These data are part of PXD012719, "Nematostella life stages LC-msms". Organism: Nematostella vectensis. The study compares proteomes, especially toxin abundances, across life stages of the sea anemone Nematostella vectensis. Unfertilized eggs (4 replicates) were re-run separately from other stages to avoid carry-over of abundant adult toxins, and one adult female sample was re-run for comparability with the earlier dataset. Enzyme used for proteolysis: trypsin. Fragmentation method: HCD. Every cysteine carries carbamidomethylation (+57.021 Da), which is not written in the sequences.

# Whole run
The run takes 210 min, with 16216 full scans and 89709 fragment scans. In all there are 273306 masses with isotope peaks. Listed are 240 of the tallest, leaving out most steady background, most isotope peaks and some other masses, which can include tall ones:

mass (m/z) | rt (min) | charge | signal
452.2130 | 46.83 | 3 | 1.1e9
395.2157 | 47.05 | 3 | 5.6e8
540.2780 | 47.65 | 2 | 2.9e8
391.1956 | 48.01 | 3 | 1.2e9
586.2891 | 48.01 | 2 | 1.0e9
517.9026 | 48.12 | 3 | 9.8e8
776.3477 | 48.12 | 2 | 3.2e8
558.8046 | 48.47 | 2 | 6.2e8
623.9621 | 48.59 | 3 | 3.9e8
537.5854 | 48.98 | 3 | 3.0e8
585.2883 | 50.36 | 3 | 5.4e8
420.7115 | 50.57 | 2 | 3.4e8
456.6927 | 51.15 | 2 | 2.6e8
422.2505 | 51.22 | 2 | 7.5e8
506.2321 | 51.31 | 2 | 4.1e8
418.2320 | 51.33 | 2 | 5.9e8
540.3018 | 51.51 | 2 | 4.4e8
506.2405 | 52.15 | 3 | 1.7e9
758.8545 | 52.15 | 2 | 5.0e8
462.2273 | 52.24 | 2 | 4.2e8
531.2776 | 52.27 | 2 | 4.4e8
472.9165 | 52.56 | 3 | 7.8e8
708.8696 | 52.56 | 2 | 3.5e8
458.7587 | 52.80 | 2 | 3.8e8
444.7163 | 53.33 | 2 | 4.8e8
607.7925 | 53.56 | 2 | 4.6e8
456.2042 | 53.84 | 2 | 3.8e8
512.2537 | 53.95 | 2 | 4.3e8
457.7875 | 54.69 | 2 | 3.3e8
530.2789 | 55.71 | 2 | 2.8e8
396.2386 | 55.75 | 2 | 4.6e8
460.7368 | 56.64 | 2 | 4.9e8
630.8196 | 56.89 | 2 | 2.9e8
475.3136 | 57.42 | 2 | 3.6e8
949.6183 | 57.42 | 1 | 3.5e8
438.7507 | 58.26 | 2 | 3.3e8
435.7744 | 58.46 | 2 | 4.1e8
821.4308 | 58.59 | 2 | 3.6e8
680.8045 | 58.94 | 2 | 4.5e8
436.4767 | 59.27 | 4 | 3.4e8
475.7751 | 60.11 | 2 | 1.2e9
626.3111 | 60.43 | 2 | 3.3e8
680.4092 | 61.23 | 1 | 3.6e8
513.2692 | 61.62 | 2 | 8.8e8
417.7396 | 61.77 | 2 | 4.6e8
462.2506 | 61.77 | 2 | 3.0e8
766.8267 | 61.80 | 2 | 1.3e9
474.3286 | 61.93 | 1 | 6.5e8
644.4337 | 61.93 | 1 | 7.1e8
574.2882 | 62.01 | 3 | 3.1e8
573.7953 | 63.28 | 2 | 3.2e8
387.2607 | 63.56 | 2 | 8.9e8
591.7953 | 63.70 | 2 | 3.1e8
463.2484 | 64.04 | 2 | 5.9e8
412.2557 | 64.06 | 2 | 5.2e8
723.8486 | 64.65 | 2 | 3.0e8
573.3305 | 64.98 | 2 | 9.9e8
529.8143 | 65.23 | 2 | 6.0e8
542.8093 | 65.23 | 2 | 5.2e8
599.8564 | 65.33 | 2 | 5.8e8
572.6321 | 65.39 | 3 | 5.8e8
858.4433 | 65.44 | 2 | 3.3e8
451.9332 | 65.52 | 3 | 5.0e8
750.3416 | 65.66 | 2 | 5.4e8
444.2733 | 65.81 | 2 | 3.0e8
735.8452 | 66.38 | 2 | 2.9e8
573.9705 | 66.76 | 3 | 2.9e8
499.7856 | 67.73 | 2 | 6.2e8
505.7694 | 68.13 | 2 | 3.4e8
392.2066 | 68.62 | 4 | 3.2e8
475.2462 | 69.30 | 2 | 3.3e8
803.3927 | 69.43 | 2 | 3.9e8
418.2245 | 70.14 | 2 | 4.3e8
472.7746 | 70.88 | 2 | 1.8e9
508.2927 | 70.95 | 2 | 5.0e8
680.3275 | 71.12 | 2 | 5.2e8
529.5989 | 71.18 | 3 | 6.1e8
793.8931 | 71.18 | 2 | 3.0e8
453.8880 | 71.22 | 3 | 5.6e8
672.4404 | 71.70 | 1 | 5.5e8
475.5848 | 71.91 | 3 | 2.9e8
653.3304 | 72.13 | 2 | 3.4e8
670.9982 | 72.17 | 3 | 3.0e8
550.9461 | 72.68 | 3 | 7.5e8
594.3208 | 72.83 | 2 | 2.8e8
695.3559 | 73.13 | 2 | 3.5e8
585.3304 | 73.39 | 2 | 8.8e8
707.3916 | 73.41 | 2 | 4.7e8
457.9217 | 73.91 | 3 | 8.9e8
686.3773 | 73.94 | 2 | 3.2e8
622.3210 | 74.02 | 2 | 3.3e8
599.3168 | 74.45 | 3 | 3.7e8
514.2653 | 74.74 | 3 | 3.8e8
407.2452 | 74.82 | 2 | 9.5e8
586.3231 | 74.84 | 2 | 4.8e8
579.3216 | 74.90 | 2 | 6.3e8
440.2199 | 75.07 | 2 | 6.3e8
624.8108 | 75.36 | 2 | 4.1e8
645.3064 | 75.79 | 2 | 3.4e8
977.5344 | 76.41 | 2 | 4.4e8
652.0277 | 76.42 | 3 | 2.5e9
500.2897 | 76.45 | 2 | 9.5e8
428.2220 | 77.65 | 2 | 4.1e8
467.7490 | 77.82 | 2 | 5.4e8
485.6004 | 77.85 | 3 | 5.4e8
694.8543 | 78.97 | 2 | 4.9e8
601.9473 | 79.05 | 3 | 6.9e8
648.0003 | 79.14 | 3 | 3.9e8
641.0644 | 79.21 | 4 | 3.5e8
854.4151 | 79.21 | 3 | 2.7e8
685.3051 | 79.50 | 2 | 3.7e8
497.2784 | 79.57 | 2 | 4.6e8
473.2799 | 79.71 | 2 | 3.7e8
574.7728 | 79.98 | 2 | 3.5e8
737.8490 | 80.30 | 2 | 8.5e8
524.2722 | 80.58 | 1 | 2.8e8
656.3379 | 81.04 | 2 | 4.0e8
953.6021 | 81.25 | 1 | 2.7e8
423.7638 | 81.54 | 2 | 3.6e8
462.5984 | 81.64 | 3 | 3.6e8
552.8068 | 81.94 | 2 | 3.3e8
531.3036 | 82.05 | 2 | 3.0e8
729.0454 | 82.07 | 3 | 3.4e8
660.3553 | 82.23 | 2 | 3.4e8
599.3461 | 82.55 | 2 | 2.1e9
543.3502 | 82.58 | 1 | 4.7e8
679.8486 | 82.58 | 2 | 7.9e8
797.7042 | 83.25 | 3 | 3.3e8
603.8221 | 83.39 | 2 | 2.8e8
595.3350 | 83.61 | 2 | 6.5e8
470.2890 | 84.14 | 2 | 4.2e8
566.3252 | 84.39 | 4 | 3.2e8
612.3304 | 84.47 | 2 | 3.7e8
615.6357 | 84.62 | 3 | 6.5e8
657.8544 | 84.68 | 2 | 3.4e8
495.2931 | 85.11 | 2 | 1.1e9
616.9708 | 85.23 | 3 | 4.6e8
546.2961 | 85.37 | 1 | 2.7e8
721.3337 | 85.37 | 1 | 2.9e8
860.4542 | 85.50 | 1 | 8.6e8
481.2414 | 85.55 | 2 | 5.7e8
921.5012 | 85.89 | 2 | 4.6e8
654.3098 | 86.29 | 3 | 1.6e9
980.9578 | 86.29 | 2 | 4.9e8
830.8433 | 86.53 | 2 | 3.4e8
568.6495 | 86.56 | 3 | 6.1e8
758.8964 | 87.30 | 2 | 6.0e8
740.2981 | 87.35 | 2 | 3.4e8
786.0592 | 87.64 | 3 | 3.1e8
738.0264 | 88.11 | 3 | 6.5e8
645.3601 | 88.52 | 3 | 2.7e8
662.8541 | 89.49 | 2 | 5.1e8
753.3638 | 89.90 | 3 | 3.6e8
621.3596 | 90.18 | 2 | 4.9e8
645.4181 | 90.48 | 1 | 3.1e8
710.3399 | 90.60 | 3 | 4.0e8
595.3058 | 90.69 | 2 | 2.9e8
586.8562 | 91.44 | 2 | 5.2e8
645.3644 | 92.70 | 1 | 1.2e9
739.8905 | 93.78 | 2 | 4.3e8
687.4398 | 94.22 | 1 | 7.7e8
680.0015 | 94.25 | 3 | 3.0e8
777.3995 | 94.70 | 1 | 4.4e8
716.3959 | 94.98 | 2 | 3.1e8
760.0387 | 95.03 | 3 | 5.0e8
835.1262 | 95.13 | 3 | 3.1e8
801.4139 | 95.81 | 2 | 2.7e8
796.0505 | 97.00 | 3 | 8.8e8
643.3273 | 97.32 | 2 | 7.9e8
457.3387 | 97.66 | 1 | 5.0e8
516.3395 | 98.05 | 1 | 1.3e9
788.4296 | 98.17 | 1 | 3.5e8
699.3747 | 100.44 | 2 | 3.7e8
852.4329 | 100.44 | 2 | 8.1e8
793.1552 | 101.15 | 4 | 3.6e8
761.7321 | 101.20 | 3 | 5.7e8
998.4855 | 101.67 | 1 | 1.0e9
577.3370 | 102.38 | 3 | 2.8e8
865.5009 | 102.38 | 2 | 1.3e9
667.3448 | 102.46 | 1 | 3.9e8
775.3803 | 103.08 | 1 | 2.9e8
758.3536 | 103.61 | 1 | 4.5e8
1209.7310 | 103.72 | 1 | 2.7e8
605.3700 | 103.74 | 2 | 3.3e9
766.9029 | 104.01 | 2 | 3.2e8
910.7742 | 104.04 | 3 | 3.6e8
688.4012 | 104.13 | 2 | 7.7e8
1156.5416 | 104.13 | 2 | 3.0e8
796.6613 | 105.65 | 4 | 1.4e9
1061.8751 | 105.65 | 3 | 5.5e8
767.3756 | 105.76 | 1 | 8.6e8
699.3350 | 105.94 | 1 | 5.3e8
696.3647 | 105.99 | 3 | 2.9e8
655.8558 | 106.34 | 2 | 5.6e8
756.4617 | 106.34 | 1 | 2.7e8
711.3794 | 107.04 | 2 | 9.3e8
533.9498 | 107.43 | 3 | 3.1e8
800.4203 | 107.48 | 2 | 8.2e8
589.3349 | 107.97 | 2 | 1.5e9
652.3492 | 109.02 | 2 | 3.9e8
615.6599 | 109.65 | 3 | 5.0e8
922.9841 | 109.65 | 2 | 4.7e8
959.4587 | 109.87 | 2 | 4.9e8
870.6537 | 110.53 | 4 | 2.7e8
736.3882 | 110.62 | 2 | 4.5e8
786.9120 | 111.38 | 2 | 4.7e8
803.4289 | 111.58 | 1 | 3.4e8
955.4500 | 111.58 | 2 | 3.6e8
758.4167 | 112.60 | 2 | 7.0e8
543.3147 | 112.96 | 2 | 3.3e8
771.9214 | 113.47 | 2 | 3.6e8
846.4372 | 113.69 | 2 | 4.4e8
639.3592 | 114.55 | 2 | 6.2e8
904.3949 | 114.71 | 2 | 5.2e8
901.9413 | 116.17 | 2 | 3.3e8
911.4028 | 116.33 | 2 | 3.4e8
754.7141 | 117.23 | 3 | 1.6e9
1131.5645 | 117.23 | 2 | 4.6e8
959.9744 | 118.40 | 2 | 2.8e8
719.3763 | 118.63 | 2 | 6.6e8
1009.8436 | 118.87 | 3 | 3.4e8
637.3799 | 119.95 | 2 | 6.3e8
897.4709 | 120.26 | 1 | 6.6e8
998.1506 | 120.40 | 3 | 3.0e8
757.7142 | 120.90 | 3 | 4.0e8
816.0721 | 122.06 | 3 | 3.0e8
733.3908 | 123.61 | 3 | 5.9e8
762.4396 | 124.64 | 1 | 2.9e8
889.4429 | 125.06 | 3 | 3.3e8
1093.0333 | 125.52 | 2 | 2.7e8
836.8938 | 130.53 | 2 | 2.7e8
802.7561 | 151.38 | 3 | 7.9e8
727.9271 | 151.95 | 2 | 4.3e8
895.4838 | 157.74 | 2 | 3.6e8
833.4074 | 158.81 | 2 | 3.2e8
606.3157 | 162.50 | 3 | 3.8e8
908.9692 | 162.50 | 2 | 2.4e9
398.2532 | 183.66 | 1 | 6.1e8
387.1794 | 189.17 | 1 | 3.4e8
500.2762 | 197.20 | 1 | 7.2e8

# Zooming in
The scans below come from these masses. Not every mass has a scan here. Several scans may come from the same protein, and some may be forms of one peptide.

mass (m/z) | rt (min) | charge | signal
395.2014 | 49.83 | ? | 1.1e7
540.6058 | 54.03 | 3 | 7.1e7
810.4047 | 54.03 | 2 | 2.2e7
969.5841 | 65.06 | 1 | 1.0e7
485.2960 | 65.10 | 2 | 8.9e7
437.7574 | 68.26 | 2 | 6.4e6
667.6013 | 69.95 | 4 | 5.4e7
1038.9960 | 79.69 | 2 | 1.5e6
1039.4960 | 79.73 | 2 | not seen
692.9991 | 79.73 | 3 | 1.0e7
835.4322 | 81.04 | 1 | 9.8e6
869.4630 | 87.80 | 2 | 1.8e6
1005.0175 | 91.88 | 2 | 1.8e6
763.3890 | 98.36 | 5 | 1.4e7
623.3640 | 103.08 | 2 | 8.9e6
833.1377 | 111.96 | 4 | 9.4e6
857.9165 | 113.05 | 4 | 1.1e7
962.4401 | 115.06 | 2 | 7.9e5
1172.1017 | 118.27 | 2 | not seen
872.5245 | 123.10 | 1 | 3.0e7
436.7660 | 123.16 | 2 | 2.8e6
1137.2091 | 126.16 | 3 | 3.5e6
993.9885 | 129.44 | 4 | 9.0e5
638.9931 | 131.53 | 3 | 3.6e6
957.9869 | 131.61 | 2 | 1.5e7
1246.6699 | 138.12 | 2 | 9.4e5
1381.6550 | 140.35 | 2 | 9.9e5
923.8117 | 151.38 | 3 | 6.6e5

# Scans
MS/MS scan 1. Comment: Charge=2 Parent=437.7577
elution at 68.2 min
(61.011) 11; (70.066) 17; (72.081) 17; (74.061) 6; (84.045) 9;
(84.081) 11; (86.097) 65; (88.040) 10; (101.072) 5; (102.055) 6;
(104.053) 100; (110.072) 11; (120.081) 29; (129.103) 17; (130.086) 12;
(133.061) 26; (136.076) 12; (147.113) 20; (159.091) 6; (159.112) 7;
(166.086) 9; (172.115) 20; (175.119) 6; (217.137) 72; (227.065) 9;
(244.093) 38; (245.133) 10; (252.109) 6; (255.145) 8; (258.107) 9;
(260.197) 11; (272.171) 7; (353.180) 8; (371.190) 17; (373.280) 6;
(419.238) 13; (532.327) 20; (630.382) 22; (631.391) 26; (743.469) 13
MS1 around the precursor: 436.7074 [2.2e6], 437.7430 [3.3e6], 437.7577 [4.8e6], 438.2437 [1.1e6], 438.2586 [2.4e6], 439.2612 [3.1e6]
Ion assignments:
84.045 → imm. E-H2O
84.081 → imm. K-NH3
86.097 → imm. L/I
101.072 → imm. Q
102.055 → imm. E
104.053 → imm. M
129.103 → y1-H2O
130.086 → y1-NH3
147.113 → y1
217.137 → a2
245.133 → b2
258.107 → EQ internal
260.197 → y2
353.180 → LEQ-H2O internal
371.190 → LEQ internal
373.280 → y3
630.382 → y5
743.469 → y6
Sequence: MLEQIIK (prob. 99%)

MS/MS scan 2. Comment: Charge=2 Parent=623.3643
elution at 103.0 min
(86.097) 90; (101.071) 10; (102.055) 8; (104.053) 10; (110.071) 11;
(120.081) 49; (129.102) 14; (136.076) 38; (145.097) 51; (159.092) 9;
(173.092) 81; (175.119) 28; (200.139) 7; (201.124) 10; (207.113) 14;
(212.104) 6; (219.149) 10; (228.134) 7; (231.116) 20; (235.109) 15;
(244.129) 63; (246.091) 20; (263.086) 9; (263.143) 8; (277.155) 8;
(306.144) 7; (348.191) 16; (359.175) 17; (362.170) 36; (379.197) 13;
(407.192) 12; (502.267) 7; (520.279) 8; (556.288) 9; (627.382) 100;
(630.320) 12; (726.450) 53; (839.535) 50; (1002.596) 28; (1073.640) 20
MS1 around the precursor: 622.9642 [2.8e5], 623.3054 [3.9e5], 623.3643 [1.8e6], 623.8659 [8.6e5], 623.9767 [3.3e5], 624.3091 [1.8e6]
Ion assignments:
86.097 → imm. L/I
102.055 → imm. E
136.076 → imm. Y
145.097 → a2
173.092 → b2
175.119 → y1
207.113 → AY-CO internal
235.109 → AY internal
244.129 → b3
277.155 → YL internal
306.144 → AAY internal
348.191 → AYL internal
379.197 → a4
407.192 → b4
502.267 → b5-H2O
520.279 → b5
627.382 → y5
726.450 → y6
839.535 → y7
1002.596 → y8
1073.640 → y9
Sequence: TAAYLVPLLER (prob. 99%)

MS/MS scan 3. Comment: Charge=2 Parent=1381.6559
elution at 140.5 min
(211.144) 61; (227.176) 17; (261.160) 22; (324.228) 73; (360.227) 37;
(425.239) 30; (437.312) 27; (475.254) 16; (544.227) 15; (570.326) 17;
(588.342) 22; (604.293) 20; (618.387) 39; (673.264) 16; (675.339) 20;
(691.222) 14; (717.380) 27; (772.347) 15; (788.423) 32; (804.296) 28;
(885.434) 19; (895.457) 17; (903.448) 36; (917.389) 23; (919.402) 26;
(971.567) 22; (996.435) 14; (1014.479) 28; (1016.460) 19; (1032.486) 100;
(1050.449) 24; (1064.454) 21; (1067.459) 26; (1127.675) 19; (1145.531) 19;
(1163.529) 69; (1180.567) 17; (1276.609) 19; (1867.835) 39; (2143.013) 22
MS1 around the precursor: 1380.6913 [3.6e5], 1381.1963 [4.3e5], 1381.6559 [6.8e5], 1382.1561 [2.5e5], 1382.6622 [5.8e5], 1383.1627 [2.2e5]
Ion assignments:
425.239 → b4
895.457 → b8
996.435 → y9
1050.449 → y10-NH3
1067.459 → y10
1163.529 → y11-NH3
1180.567 → y11
1867.835 → y17
Sequence: PVLDLGWNPFDDNVIASASEDCSIK (prob. 60%)

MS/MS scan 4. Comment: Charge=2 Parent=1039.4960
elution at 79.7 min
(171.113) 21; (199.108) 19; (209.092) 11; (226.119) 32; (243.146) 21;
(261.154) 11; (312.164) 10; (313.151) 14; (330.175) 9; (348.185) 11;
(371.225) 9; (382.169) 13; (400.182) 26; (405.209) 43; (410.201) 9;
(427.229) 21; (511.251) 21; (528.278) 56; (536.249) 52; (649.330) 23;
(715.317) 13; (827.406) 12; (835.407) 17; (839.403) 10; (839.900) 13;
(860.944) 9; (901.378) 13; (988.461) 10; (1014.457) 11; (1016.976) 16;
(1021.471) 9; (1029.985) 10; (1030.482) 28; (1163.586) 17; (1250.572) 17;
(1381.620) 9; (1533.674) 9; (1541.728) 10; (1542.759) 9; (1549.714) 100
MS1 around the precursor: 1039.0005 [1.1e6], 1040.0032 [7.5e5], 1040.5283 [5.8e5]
Ion assignments:
171.113 → a2
199.108 → b2
243.146 → y2-H2O
261.154 → y2
330.175 → y3-H2O
348.185 → y3
382.169 → b4-H2O
400.182 → b4
405.209 → y4
427.229 → PSNK internal
511.251 → b5-NH3
528.278 → b5
536.249 → y5
649.330 → y6
827.406 → b8
835.407 → y7
839.403 → y15²⁺
839.900 → y15²⁺+i
988.461 → y18²⁺
1029.985 → parent-H2O²⁺
1030.482 → parent-NH3²⁺
1250.572 → y11
1381.620 → y12
1541.728 → b14
1549.714 → y14
Sequence: TPSNKPAMSAEQWIMGSNK via the M+1 peak (prob. 99%)

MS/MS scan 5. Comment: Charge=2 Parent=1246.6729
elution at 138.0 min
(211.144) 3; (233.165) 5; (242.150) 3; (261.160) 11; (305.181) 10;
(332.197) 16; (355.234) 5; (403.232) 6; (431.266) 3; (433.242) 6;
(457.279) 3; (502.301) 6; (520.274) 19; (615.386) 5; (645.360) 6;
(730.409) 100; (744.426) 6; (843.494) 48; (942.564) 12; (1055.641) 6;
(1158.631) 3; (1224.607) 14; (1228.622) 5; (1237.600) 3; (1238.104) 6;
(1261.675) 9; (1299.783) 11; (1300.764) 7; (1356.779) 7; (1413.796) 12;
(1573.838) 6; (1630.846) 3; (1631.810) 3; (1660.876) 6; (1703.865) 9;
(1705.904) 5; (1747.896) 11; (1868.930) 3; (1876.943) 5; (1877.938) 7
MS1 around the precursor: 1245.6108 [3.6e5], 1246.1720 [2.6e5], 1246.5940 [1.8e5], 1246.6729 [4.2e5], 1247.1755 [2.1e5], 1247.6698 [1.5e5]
Ion assignments:
211.144 → LP internal
233.165 → a2
242.150 → AVA internal
261.160 → b2
305.181 → y3
332.197 → b3
355.234 → LAVA internal
431.266 → b4
433.242 → y4
457.279 → PFLV internal
502.301 → b5
520.274 → y5
615.386 → b6
730.409 → y7
744.426 → b7
843.494 → y8
942.564 → y9
1055.641 → y10
1299.783 → y12
1356.779 → y13
1413.796 → y14
1573.838 → y15
1630.846 → b16-H2O
1660.876 → y16
1747.896 → y17
1876.943 → y18
1877.938 → y18+i
Sequence: FLAVALESSCGGPFLVLPLSQTGK via the M+1 peak (prob. 99%)

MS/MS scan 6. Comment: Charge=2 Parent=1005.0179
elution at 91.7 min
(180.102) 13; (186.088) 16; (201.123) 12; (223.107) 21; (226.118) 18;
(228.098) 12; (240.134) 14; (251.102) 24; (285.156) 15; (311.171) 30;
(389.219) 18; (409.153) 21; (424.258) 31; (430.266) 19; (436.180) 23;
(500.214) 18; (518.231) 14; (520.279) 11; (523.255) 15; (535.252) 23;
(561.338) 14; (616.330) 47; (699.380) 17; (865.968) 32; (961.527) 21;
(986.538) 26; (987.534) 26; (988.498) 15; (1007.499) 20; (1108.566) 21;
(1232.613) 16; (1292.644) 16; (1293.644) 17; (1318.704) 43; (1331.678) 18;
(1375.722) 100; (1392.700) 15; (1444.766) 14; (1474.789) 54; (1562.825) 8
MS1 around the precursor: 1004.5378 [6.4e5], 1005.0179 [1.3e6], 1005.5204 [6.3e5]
Ion assignments:
186.088 → GQ internal
223.107 → a2
251.102 → b2
285.156 → GQV internal
436.180 → b4
518.231 → b5-NH3
520.279 → y4
535.252 → b5
1108.566 → y9
1232.613 → b12
1318.704 → y11
1375.722 → y12
1474.789 → y13
Sequence: SYGQVVGPITETTRPLYQ (prob. 99%)

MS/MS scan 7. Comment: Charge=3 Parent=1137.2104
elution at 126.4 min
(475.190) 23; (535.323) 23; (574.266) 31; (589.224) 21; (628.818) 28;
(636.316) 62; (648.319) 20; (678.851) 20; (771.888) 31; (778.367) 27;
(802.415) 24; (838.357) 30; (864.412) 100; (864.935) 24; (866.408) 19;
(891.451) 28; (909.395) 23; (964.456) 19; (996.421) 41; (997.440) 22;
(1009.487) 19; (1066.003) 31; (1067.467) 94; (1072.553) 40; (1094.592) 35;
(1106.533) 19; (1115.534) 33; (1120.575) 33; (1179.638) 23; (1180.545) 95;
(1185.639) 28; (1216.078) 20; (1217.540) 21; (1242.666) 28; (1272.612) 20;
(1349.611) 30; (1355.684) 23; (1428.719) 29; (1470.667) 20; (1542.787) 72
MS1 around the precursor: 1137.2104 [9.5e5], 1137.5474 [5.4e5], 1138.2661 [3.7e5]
Ion assignments:
475.190 → b5-NH3
589.224 → PFDDN internal
648.319 → b6
771.888 → b14²⁺
838.357 → y7
909.395 → y8
996.421 → y9
1066.003 → b19²⁺
1067.467 → y10
1072.553 → b10
1106.533 → b20-H2O²⁺
1115.534 → b20²⁺
1180.545 → y11
1185.639 → b11
1242.666 → b12
1428.719 → b13
1542.787 → b14
Sequence: VN[Ammonia-loss]GHTRPVLDLGWNPFDDNVIASASEDCSIK (prob. 35%)

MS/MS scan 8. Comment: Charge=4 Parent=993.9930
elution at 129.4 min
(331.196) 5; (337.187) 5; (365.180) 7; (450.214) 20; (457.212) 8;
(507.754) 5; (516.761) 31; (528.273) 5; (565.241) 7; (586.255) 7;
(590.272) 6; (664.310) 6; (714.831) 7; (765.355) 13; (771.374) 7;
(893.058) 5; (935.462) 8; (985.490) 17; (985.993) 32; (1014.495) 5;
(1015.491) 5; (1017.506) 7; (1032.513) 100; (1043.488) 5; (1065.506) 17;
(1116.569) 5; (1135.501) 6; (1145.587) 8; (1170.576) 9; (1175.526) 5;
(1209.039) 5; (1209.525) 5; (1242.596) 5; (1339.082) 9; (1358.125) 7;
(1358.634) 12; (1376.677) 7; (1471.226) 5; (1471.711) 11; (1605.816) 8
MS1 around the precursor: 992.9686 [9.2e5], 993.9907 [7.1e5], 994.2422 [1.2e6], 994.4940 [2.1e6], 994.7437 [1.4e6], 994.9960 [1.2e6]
Ion assignments:
450.214 → y4
457.212 → PLMD internal
507.754 → y10-H2O²⁺
516.761 → y10²⁺
528.273 → b5
565.241 → y5
586.255 → PLMDE internal
664.310 → y6
714.831 → b13²⁺
765.355 → y7
771.374 → b14²⁺
935.462 → y9
985.490 → b10
1014.495 → y10-H2O
1015.491 → y10-NH3
1032.513 → y10
1065.506 → b20²⁺
1145.587 → y11
1170.576 → b22²⁺
1358.125 → b25²⁺
1358.634 → b25²⁺+i
1471.226 → b27²⁺
Sequence: TPSNKPAMSAEQWIMGSNKAPLMDELLPGLTVDGMSR (prob. 90%)

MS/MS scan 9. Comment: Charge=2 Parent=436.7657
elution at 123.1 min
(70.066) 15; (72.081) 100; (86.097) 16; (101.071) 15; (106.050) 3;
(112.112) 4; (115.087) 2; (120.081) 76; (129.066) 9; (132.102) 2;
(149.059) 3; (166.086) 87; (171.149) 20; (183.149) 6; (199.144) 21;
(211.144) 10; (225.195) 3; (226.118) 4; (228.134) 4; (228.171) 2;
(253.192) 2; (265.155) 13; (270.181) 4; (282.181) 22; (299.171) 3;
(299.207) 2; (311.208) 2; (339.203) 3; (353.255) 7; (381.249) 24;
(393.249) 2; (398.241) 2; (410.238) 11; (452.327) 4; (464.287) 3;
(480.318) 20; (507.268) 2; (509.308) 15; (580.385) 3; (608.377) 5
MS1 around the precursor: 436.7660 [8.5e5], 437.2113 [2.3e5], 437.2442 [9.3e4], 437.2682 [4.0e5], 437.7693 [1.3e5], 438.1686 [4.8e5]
Ion assignments:
70.066 → imm. P
72.081 → imm. V
86.097 → imm. L/I
101.071 → a2
120.081 → imm. F
129.066 → b2
166.086 → y1
171.149 → VV-CO internal
183.149 → PL-CO internal
199.144 → VV internal
211.144 → PL internal
226.118 → b3
265.155 → y2
270.181 → AVV internal
282.181 → APL internal
311.208 → a4
339.203 → b4
381.249 → PLAV internal
410.238 → b5
480.318 → PLAVV internal
509.308 → b6
580.385 → a7
608.377 → b7
Sequence: GAPLAVVVF (prob. 99%)

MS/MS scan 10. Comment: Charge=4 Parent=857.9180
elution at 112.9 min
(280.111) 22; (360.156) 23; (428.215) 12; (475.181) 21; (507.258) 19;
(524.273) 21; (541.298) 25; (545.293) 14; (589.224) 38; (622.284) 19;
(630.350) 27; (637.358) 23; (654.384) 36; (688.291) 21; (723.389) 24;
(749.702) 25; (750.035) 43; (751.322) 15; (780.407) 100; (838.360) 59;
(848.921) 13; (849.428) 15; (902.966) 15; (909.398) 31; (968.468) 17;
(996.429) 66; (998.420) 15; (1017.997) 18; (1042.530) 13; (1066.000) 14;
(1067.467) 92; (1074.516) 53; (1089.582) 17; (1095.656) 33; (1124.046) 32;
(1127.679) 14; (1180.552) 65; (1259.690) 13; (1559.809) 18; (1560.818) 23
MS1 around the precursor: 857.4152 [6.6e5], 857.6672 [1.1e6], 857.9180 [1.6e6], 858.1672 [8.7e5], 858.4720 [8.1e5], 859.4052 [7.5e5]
Ion assignments:
360.156 → PFD internal
475.181 → PFDD internal
507.258 → y4
545.293 → b10²⁺
589.224 → PFDDN internal
622.284 → y5
630.350 → b12²⁺
688.291 → PFDDNV internal
723.389 → b13²⁺
749.702 → b20³⁺
750.035 → b20³⁺+i
751.322 → y6
780.407 → b14²⁺
838.360 → y7
909.398 → y8
996.429 → y9
1066.000 → b19-NH3²⁺
1067.467 → y10
1074.516 → b19²⁺
1089.582 → b10
1124.046 → b20²⁺
1180.552 → y11
1259.690 → b12
1559.809 → b14
1560.818 → b14+i
Sequence: VNGHTRPVLDLGWNPFDDNVIASASEDCSIK via the M+2 peak (prob. 90%)

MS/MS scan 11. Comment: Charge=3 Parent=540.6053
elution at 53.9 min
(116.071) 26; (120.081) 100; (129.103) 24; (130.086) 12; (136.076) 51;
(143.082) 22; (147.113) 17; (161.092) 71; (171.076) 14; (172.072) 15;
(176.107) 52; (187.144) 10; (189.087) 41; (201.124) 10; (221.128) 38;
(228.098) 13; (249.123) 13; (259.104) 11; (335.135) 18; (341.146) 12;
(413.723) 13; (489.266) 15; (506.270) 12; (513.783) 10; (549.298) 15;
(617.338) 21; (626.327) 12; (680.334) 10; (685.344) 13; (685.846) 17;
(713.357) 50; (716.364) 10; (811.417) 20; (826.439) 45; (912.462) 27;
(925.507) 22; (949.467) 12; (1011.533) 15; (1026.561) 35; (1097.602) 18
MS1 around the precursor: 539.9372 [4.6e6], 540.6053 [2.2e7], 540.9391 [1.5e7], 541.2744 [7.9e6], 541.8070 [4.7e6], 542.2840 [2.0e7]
Ion assignments:
129.103 → y1-H2O
130.086 → y1-NH3
136.076 → imm. Y
147.113 → y1
161.092 → a2
171.076 → b2-H2O
172.072 → GN internal
189.087 → b2
201.124 → TV internal
228.098 → b3-H2O
259.104 → SGN internal
335.135 → GNY internal
413.723 → y7²⁺
489.266 → y4
513.783 → y9²⁺
549.298 → y10²⁺
626.327 → y5
713.357 → y6
716.364 → y13²⁺
826.439 → y7
925.507 → y8
1026.561 → y9
1097.602 → y10
Sequence: TSGNYATVISHNVEK (prob. 99%)

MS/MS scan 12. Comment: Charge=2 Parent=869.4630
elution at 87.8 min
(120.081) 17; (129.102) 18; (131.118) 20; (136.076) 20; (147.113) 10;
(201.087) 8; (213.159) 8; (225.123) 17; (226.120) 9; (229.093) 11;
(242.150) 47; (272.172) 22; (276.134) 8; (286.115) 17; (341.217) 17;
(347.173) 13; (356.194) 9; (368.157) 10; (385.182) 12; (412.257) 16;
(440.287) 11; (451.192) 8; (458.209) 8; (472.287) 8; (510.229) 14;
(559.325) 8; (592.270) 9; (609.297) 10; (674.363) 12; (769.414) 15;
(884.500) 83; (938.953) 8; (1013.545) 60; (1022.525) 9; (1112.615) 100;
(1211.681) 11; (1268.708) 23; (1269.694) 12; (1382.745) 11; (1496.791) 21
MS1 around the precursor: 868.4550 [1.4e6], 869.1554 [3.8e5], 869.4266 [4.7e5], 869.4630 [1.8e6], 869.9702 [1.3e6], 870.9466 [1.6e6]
Ion assignments:
225.123 → b2-NH3
229.093 → NN internal
242.150 → b2
272.172 → y2
286.115 → NNG internal
356.194 → b3
385.182 → NNGV internal
472.287 → y4
510.229 → b5-NH3
609.297 → b6-NH3
674.363 → y6
884.500 → y8
1013.545 → y9
1112.615 → y10
1211.681 → y11
1268.708 → y12
1382.745 → y13
1496.791 → y14
Sequence: LQNNGVVEPIAMTVPR (prob. 90%)

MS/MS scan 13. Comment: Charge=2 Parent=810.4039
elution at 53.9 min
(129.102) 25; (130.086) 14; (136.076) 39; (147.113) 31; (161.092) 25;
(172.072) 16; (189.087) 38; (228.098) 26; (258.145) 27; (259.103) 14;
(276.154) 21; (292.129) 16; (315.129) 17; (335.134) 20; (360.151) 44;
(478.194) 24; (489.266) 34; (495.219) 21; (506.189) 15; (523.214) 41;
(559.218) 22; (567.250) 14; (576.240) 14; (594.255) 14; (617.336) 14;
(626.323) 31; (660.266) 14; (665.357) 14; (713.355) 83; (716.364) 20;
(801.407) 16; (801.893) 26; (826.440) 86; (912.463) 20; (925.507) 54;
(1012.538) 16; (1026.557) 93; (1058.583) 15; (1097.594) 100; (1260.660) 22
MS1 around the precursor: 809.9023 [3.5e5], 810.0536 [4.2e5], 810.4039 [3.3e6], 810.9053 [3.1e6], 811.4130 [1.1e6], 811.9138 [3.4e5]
Same neutral mass as scan 11, in a different charge state and at about the same time. Recurring here: scan 11's y4, y5, y6, y7, y8, y9, y10 and y13²⁺.
Ion assignments:
129.102 → y1-H2O
130.086 → y1-NH3
136.076 → imm. Y
147.113 → y1
161.092 → a2
172.072 → GN internal
189.087 → b2
228.098 → b3-H2O
258.145 → y2-H2O
259.103 → SGN internal
276.154 → y2
335.134 → GNY internal
360.151 → b4
489.266 → y4
495.219 → a5
506.189 → b5-NH3
523.214 → b5
576.240 → b6-H2O
594.255 → b6
626.323 → y5
713.355 → y6
716.364 → y13²⁺
801.893 → parent-NH3²⁺
826.440 → y7
925.507 → y8
1026.557 → y9
1097.594 → y10
1260.660 → y11
Sequence: TSGNYATVISHNVEK (prob. 99%)

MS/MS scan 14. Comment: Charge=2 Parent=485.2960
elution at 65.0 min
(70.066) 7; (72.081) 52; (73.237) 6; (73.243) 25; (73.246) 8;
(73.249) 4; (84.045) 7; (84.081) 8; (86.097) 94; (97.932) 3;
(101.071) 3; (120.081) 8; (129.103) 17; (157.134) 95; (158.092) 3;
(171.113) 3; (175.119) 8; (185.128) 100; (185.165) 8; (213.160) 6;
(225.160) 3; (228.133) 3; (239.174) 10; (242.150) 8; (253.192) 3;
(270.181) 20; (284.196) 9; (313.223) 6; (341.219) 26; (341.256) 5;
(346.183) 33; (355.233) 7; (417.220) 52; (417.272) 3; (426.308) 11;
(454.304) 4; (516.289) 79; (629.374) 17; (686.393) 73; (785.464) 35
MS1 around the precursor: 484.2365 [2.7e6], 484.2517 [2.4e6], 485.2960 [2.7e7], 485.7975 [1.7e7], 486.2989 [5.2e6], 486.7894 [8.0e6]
Ion assignments:
72.081 → imm. V
86.097 → imm. L/I
157.134 → a2
158.092 → y1-NH3
171.113 → GI internal
175.119 → y1
185.128 → b2
185.165 → LV-CO internal
213.160 → LV internal
228.133 → VAG internal
270.181 → LVG internal
284.196 → b3
313.223 → a4
341.219 → b4
346.183 → y4
417.220 → y5
426.308 → a5
454.304 → b5
516.289 → y6
629.374 → y7
686.393 → y8
785.464 → y9
Sequence: ALVGIVAGGGR (prob. 99%)

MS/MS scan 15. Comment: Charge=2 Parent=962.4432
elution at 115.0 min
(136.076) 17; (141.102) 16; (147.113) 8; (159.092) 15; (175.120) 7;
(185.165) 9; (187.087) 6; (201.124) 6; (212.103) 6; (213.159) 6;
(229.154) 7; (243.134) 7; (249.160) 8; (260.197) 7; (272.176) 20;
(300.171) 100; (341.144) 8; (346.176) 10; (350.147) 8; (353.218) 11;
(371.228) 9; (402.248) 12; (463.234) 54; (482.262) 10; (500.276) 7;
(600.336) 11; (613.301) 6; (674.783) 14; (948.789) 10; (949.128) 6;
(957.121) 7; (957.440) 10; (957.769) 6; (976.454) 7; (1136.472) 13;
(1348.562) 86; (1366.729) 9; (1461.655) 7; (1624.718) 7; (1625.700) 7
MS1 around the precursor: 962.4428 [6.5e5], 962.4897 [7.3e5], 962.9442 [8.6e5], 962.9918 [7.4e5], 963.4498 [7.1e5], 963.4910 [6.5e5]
Ion assignments:
136.076 → imm. Y
159.092 → imm. W
175.120 → y1
272.176 → a2
300.171 → b2
402.248 → y3
463.234 → b3
674.783 → y11²⁺
976.454 → y8
1136.472 → y9
1348.562 → y11
1461.655 → y12
1624.718 → y13
Sequence: IWYIPDCGLCEDLNR (prob. 99%)

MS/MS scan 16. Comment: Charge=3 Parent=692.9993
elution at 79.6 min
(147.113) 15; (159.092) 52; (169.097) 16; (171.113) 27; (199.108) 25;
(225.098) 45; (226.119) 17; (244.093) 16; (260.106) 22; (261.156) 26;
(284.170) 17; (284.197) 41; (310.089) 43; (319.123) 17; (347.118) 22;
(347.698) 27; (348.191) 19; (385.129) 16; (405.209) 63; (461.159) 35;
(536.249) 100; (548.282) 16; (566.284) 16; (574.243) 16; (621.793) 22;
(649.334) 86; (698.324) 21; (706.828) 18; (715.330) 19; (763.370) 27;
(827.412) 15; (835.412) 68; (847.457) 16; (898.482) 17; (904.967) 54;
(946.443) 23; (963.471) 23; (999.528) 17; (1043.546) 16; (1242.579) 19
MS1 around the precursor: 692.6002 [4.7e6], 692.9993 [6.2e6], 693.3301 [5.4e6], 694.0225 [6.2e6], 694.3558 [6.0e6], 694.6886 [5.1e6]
Ion assignments:
147.113 → y1
159.092 → imm. W
169.097 → PA internal
171.113 → a2
199.108 → b2
261.156 → y2
348.191 → y3
405.209 → y4
536.249 → y5
621.793 → b12²⁺
649.334 → y6
827.412 → b8
835.412 → y7
946.443 → y8-NH3
963.471 → y8
1242.579 → b12
Sequence: TPSNKPAMSAEQWIMGSNK (prob. 99%)

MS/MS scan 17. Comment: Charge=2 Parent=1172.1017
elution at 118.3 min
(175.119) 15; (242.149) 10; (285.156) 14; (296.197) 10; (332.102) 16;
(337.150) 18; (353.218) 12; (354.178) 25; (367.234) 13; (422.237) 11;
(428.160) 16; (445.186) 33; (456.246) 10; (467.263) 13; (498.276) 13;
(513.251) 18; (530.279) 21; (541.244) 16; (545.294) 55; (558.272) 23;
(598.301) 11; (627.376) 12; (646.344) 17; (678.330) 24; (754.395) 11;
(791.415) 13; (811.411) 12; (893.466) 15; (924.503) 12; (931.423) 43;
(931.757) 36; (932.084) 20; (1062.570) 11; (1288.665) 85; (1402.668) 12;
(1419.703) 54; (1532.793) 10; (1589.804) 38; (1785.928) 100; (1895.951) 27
Ion assignments:
285.156 → b3
332.102 → GNC internal
367.234 → LPVG internal
428.160 → b4-NH3
445.186 → b4
498.276 → PVGIM internal
530.279 → a5
541.244 → b5-NH3
558.272 → b5
678.330 → y6
754.395 → b7
791.415 → y7
811.411 → b8
893.466 → y17²⁺
924.503 → b9
1062.570 → y10
1288.665 → y12
1402.668 → y13-NH3
1419.703 → y13
1532.793 → y14
1589.804 → y15
1785.928 → y17
Sequence: IGNCLPVGIMPEGTIISSVEEK (prob. 90%)

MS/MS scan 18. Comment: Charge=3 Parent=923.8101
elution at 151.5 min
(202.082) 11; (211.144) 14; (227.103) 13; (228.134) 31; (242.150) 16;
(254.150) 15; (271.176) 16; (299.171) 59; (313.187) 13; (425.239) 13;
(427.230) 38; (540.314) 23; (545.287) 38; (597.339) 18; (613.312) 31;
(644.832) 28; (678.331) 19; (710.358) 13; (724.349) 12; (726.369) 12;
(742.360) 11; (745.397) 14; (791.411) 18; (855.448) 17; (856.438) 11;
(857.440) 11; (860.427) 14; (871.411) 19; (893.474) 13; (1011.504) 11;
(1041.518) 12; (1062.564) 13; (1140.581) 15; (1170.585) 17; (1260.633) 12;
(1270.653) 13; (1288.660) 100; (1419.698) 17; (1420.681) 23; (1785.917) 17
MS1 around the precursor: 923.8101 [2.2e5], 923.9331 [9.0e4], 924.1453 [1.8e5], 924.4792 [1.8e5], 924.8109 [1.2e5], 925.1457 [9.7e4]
Ion assignments:
211.144 → LP internal
227.103 → PE internal
242.150 → LQ internal
254.150 → PVG internal
271.176 → a3
299.171 → b3
313.187 → ALQ internal
427.230 → b4
540.314 → b5
597.339 → b6
644.832 → y12²⁺
678.331 → y6
710.358 → y13²⁺
791.411 → y7
871.411 → b8
893.474 → y17²⁺
1062.564 → y10
1270.653 → y12-H2O
1288.660 → y12
1419.698 → y13
1785.917 → y17
Sequence: [Carbamyl]-AALQIGNCLPVGIMPEGTIISSVEEK (prob. 40%)

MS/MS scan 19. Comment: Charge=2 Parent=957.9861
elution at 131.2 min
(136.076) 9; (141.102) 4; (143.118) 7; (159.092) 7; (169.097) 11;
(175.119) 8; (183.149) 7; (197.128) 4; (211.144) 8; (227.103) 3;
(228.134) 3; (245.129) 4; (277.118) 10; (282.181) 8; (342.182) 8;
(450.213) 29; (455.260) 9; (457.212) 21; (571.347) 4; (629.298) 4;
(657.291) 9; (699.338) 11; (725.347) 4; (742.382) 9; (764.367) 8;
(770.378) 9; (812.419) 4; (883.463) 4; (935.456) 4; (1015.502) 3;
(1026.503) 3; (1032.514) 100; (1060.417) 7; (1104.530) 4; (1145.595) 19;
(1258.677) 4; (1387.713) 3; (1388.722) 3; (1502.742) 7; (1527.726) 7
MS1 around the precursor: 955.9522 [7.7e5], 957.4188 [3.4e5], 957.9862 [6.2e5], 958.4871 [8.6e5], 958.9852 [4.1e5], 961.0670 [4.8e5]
Against scan 8, the neutral mass is about 2057.99 Da lighter. Shared peaks include scan 8's y4, y9, y10 and y11.
Ion assignments:
141.102 → a2
169.097 → b2
175.119 → y1
183.149 → PL-CO internal
211.144 → PL internal
245.129 → LM internal
282.181 → b3
342.182 → PLM internal
450.213 → y4
457.212 → PLMD internal
629.298 → a6
657.291 → b6
699.338 → PLMDEL internal
742.382 → a7
770.378 → b7
883.463 → b8
935.456 → y9
1015.502 → y10-NH3
1032.514 → y10
1145.595 → y11
1258.677 → y12
1387.713 → y13
1388.722 → y13+i
1502.742 → y14
Sequence: APLMDELLPGLTVDGMSR (prob. 99%)

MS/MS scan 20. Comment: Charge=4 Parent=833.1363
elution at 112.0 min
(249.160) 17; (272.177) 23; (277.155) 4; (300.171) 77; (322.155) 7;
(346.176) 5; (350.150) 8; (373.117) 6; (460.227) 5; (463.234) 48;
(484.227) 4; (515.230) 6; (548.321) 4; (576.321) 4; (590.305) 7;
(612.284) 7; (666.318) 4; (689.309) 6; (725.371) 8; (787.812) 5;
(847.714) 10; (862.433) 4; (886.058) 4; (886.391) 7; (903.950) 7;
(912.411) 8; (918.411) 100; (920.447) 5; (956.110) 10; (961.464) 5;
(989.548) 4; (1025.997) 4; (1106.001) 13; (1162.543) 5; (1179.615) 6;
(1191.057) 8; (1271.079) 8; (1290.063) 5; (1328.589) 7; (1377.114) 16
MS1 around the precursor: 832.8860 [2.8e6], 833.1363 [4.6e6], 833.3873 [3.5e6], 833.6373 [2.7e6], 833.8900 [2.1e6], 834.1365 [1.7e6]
Ion assignments:
249.160 → YI-CO internal
272.177 → a2
277.155 → YI internal
300.171 → b2
322.155 → WY-CO internal
350.150 → WY internal
373.117 → PDC internal
460.227 → y8²⁺
463.234 → b3
484.227 → y4
548.321 → a4
576.321 → b4
590.305 → y10²⁺
612.284 → y5
725.371 → y6
847.714 → y21³⁺
862.433 → y7
886.058 → y22³⁺
886.391 → y22³⁺+i
903.950 → y15²⁺
918.411 → y23³⁺
956.110 → y24³⁺
961.464 → y16²⁺
1025.997 → y17²⁺
1106.001 → y18²⁺
1162.543 → y19²⁺
1179.615 → y10
1191.057 → y20²⁺
1271.079 → y21²⁺
1328.589 → y22²⁺
1377.114 → y23²⁺
Sequence: IWYIPDCGLCEDLNREDFIGHLQGHDR via the M+1 peak (prob. 99%)

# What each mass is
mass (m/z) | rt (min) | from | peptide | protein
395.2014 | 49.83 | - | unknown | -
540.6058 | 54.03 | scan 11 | TSGNYATVISHNVEK | Large ribosomal subunit protein uL2 (A7S5T9)
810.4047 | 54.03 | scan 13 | TSGNYATVISHNVEK | Large ribosomal subunit protein uL2 (A7S5T9)
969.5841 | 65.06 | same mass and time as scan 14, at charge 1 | ALVGIVAGGGR | Large ribosomal subunit protein uL2 (A7S5T9)
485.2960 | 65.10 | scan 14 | ALVGIVAGGGR | Large ribosomal subunit protein uL2 (A7S5T9)
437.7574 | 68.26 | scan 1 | MLEQIIK | RNA helicase (A7S8H2)
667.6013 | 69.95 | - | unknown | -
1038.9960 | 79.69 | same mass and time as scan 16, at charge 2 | TPSNKPAMSAEQWIMGSNK | Coronin (A7S473)
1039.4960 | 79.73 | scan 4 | TPSNKPAMSAEQWIMGSNK via the M+1 peak | Coronin (A7S473)
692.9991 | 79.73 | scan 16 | TPSNKPAMSAEQWIMGSNK | Coronin (A7S473)
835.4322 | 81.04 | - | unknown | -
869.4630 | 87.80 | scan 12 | LQNNGVVEPIAMTVPR | Coronin (A7S473)
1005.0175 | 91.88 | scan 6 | SYGQVVGPITETTRPLYQ | LEM domain-containing protein (A7RQP3)
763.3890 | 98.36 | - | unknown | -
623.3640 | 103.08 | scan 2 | TAAYLVPLLER | RNA helicase (A7S8H2)
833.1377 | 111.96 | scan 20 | IWYIPDCGLCEDLNREDFIGHLQGHDR via the M+1 peak | Coronin (A7S473)
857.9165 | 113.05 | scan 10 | VNGHTRPVLDLGWNPFDDNVIASASEDCSIK via the M+2 peak | Coronin (A7S473)
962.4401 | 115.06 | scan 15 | IWYIPDCGLCEDLNR | Coronin (A7S473)
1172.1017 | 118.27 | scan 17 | IGNCLPVGIMPEGTIISSVEEK | Large ribosomal subunit protein uL2 (A7S5T9)
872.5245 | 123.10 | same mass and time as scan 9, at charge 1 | GAPLAVVVF | Large ribosomal subunit protein uL2 (A7S5T9)
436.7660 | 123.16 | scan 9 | GAPLAVVVF | Large ribosomal subunit protein uL2 (A7S5T9)
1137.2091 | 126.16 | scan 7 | VN[Ammonia-loss]GHTRPVLDLGWNPFDDNVIASASEDCSIK (only a guess) | Coronin (A7S473), if the peptide is right
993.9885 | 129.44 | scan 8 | TPSNKPAMSAEQWIMGSNKAPLMDELLPGLTVDGMSR | Coronin (A7S473)
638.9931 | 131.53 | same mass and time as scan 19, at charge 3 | APLMDELLPGLTVDGMSR | Coronin (A7S473)
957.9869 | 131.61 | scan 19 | APLMDELLPGLTVDGMSR | Coronin (A7S473)
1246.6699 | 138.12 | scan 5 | FLAVALESSCGGPFLVLPLSQTGK via the M+1 peak | Coronin (A7S473)
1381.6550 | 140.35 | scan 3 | PVLDLGWNPFDDNVIASASEDCSIK (uncertain) | Coronin (A7S473), if the peptide is right
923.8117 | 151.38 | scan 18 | [Carbamyl]-AALQIGNCLPVGIMPEGTIISSVEEK (only a guess) | Large ribosomal subunit protein uL2 (A7S5T9), if the peptide is right

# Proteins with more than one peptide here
- Scans 1 and 2: 2 peptides of RNA helicase (NEMVEDRAFT_v1g167719, A7S8H2). These scans cover residues 98-108 and 209-215 of its 432 residues.
- Scans 4, 5, 8, 10, 12, 15, 16, 19 and 20: 8 peptides of Coronin (NEMVEDRAFT_v1g206544, A7S473). These scans cover residues 50-73, 82-139, 346-361 and 375-411 of its 448 residues. Scans 3 and 7 may belong here too.
- Scans 9, 11, 13, 14 and 17: 4 peptides of Large ribosomal subunit protein uL2 (NEMVEDRAFT_v1g234970, A7S5T9). These scans cover residues 55-63, 98-119, 129-143 and 164-174 of its 260 residues. Scan 18 may belong here too.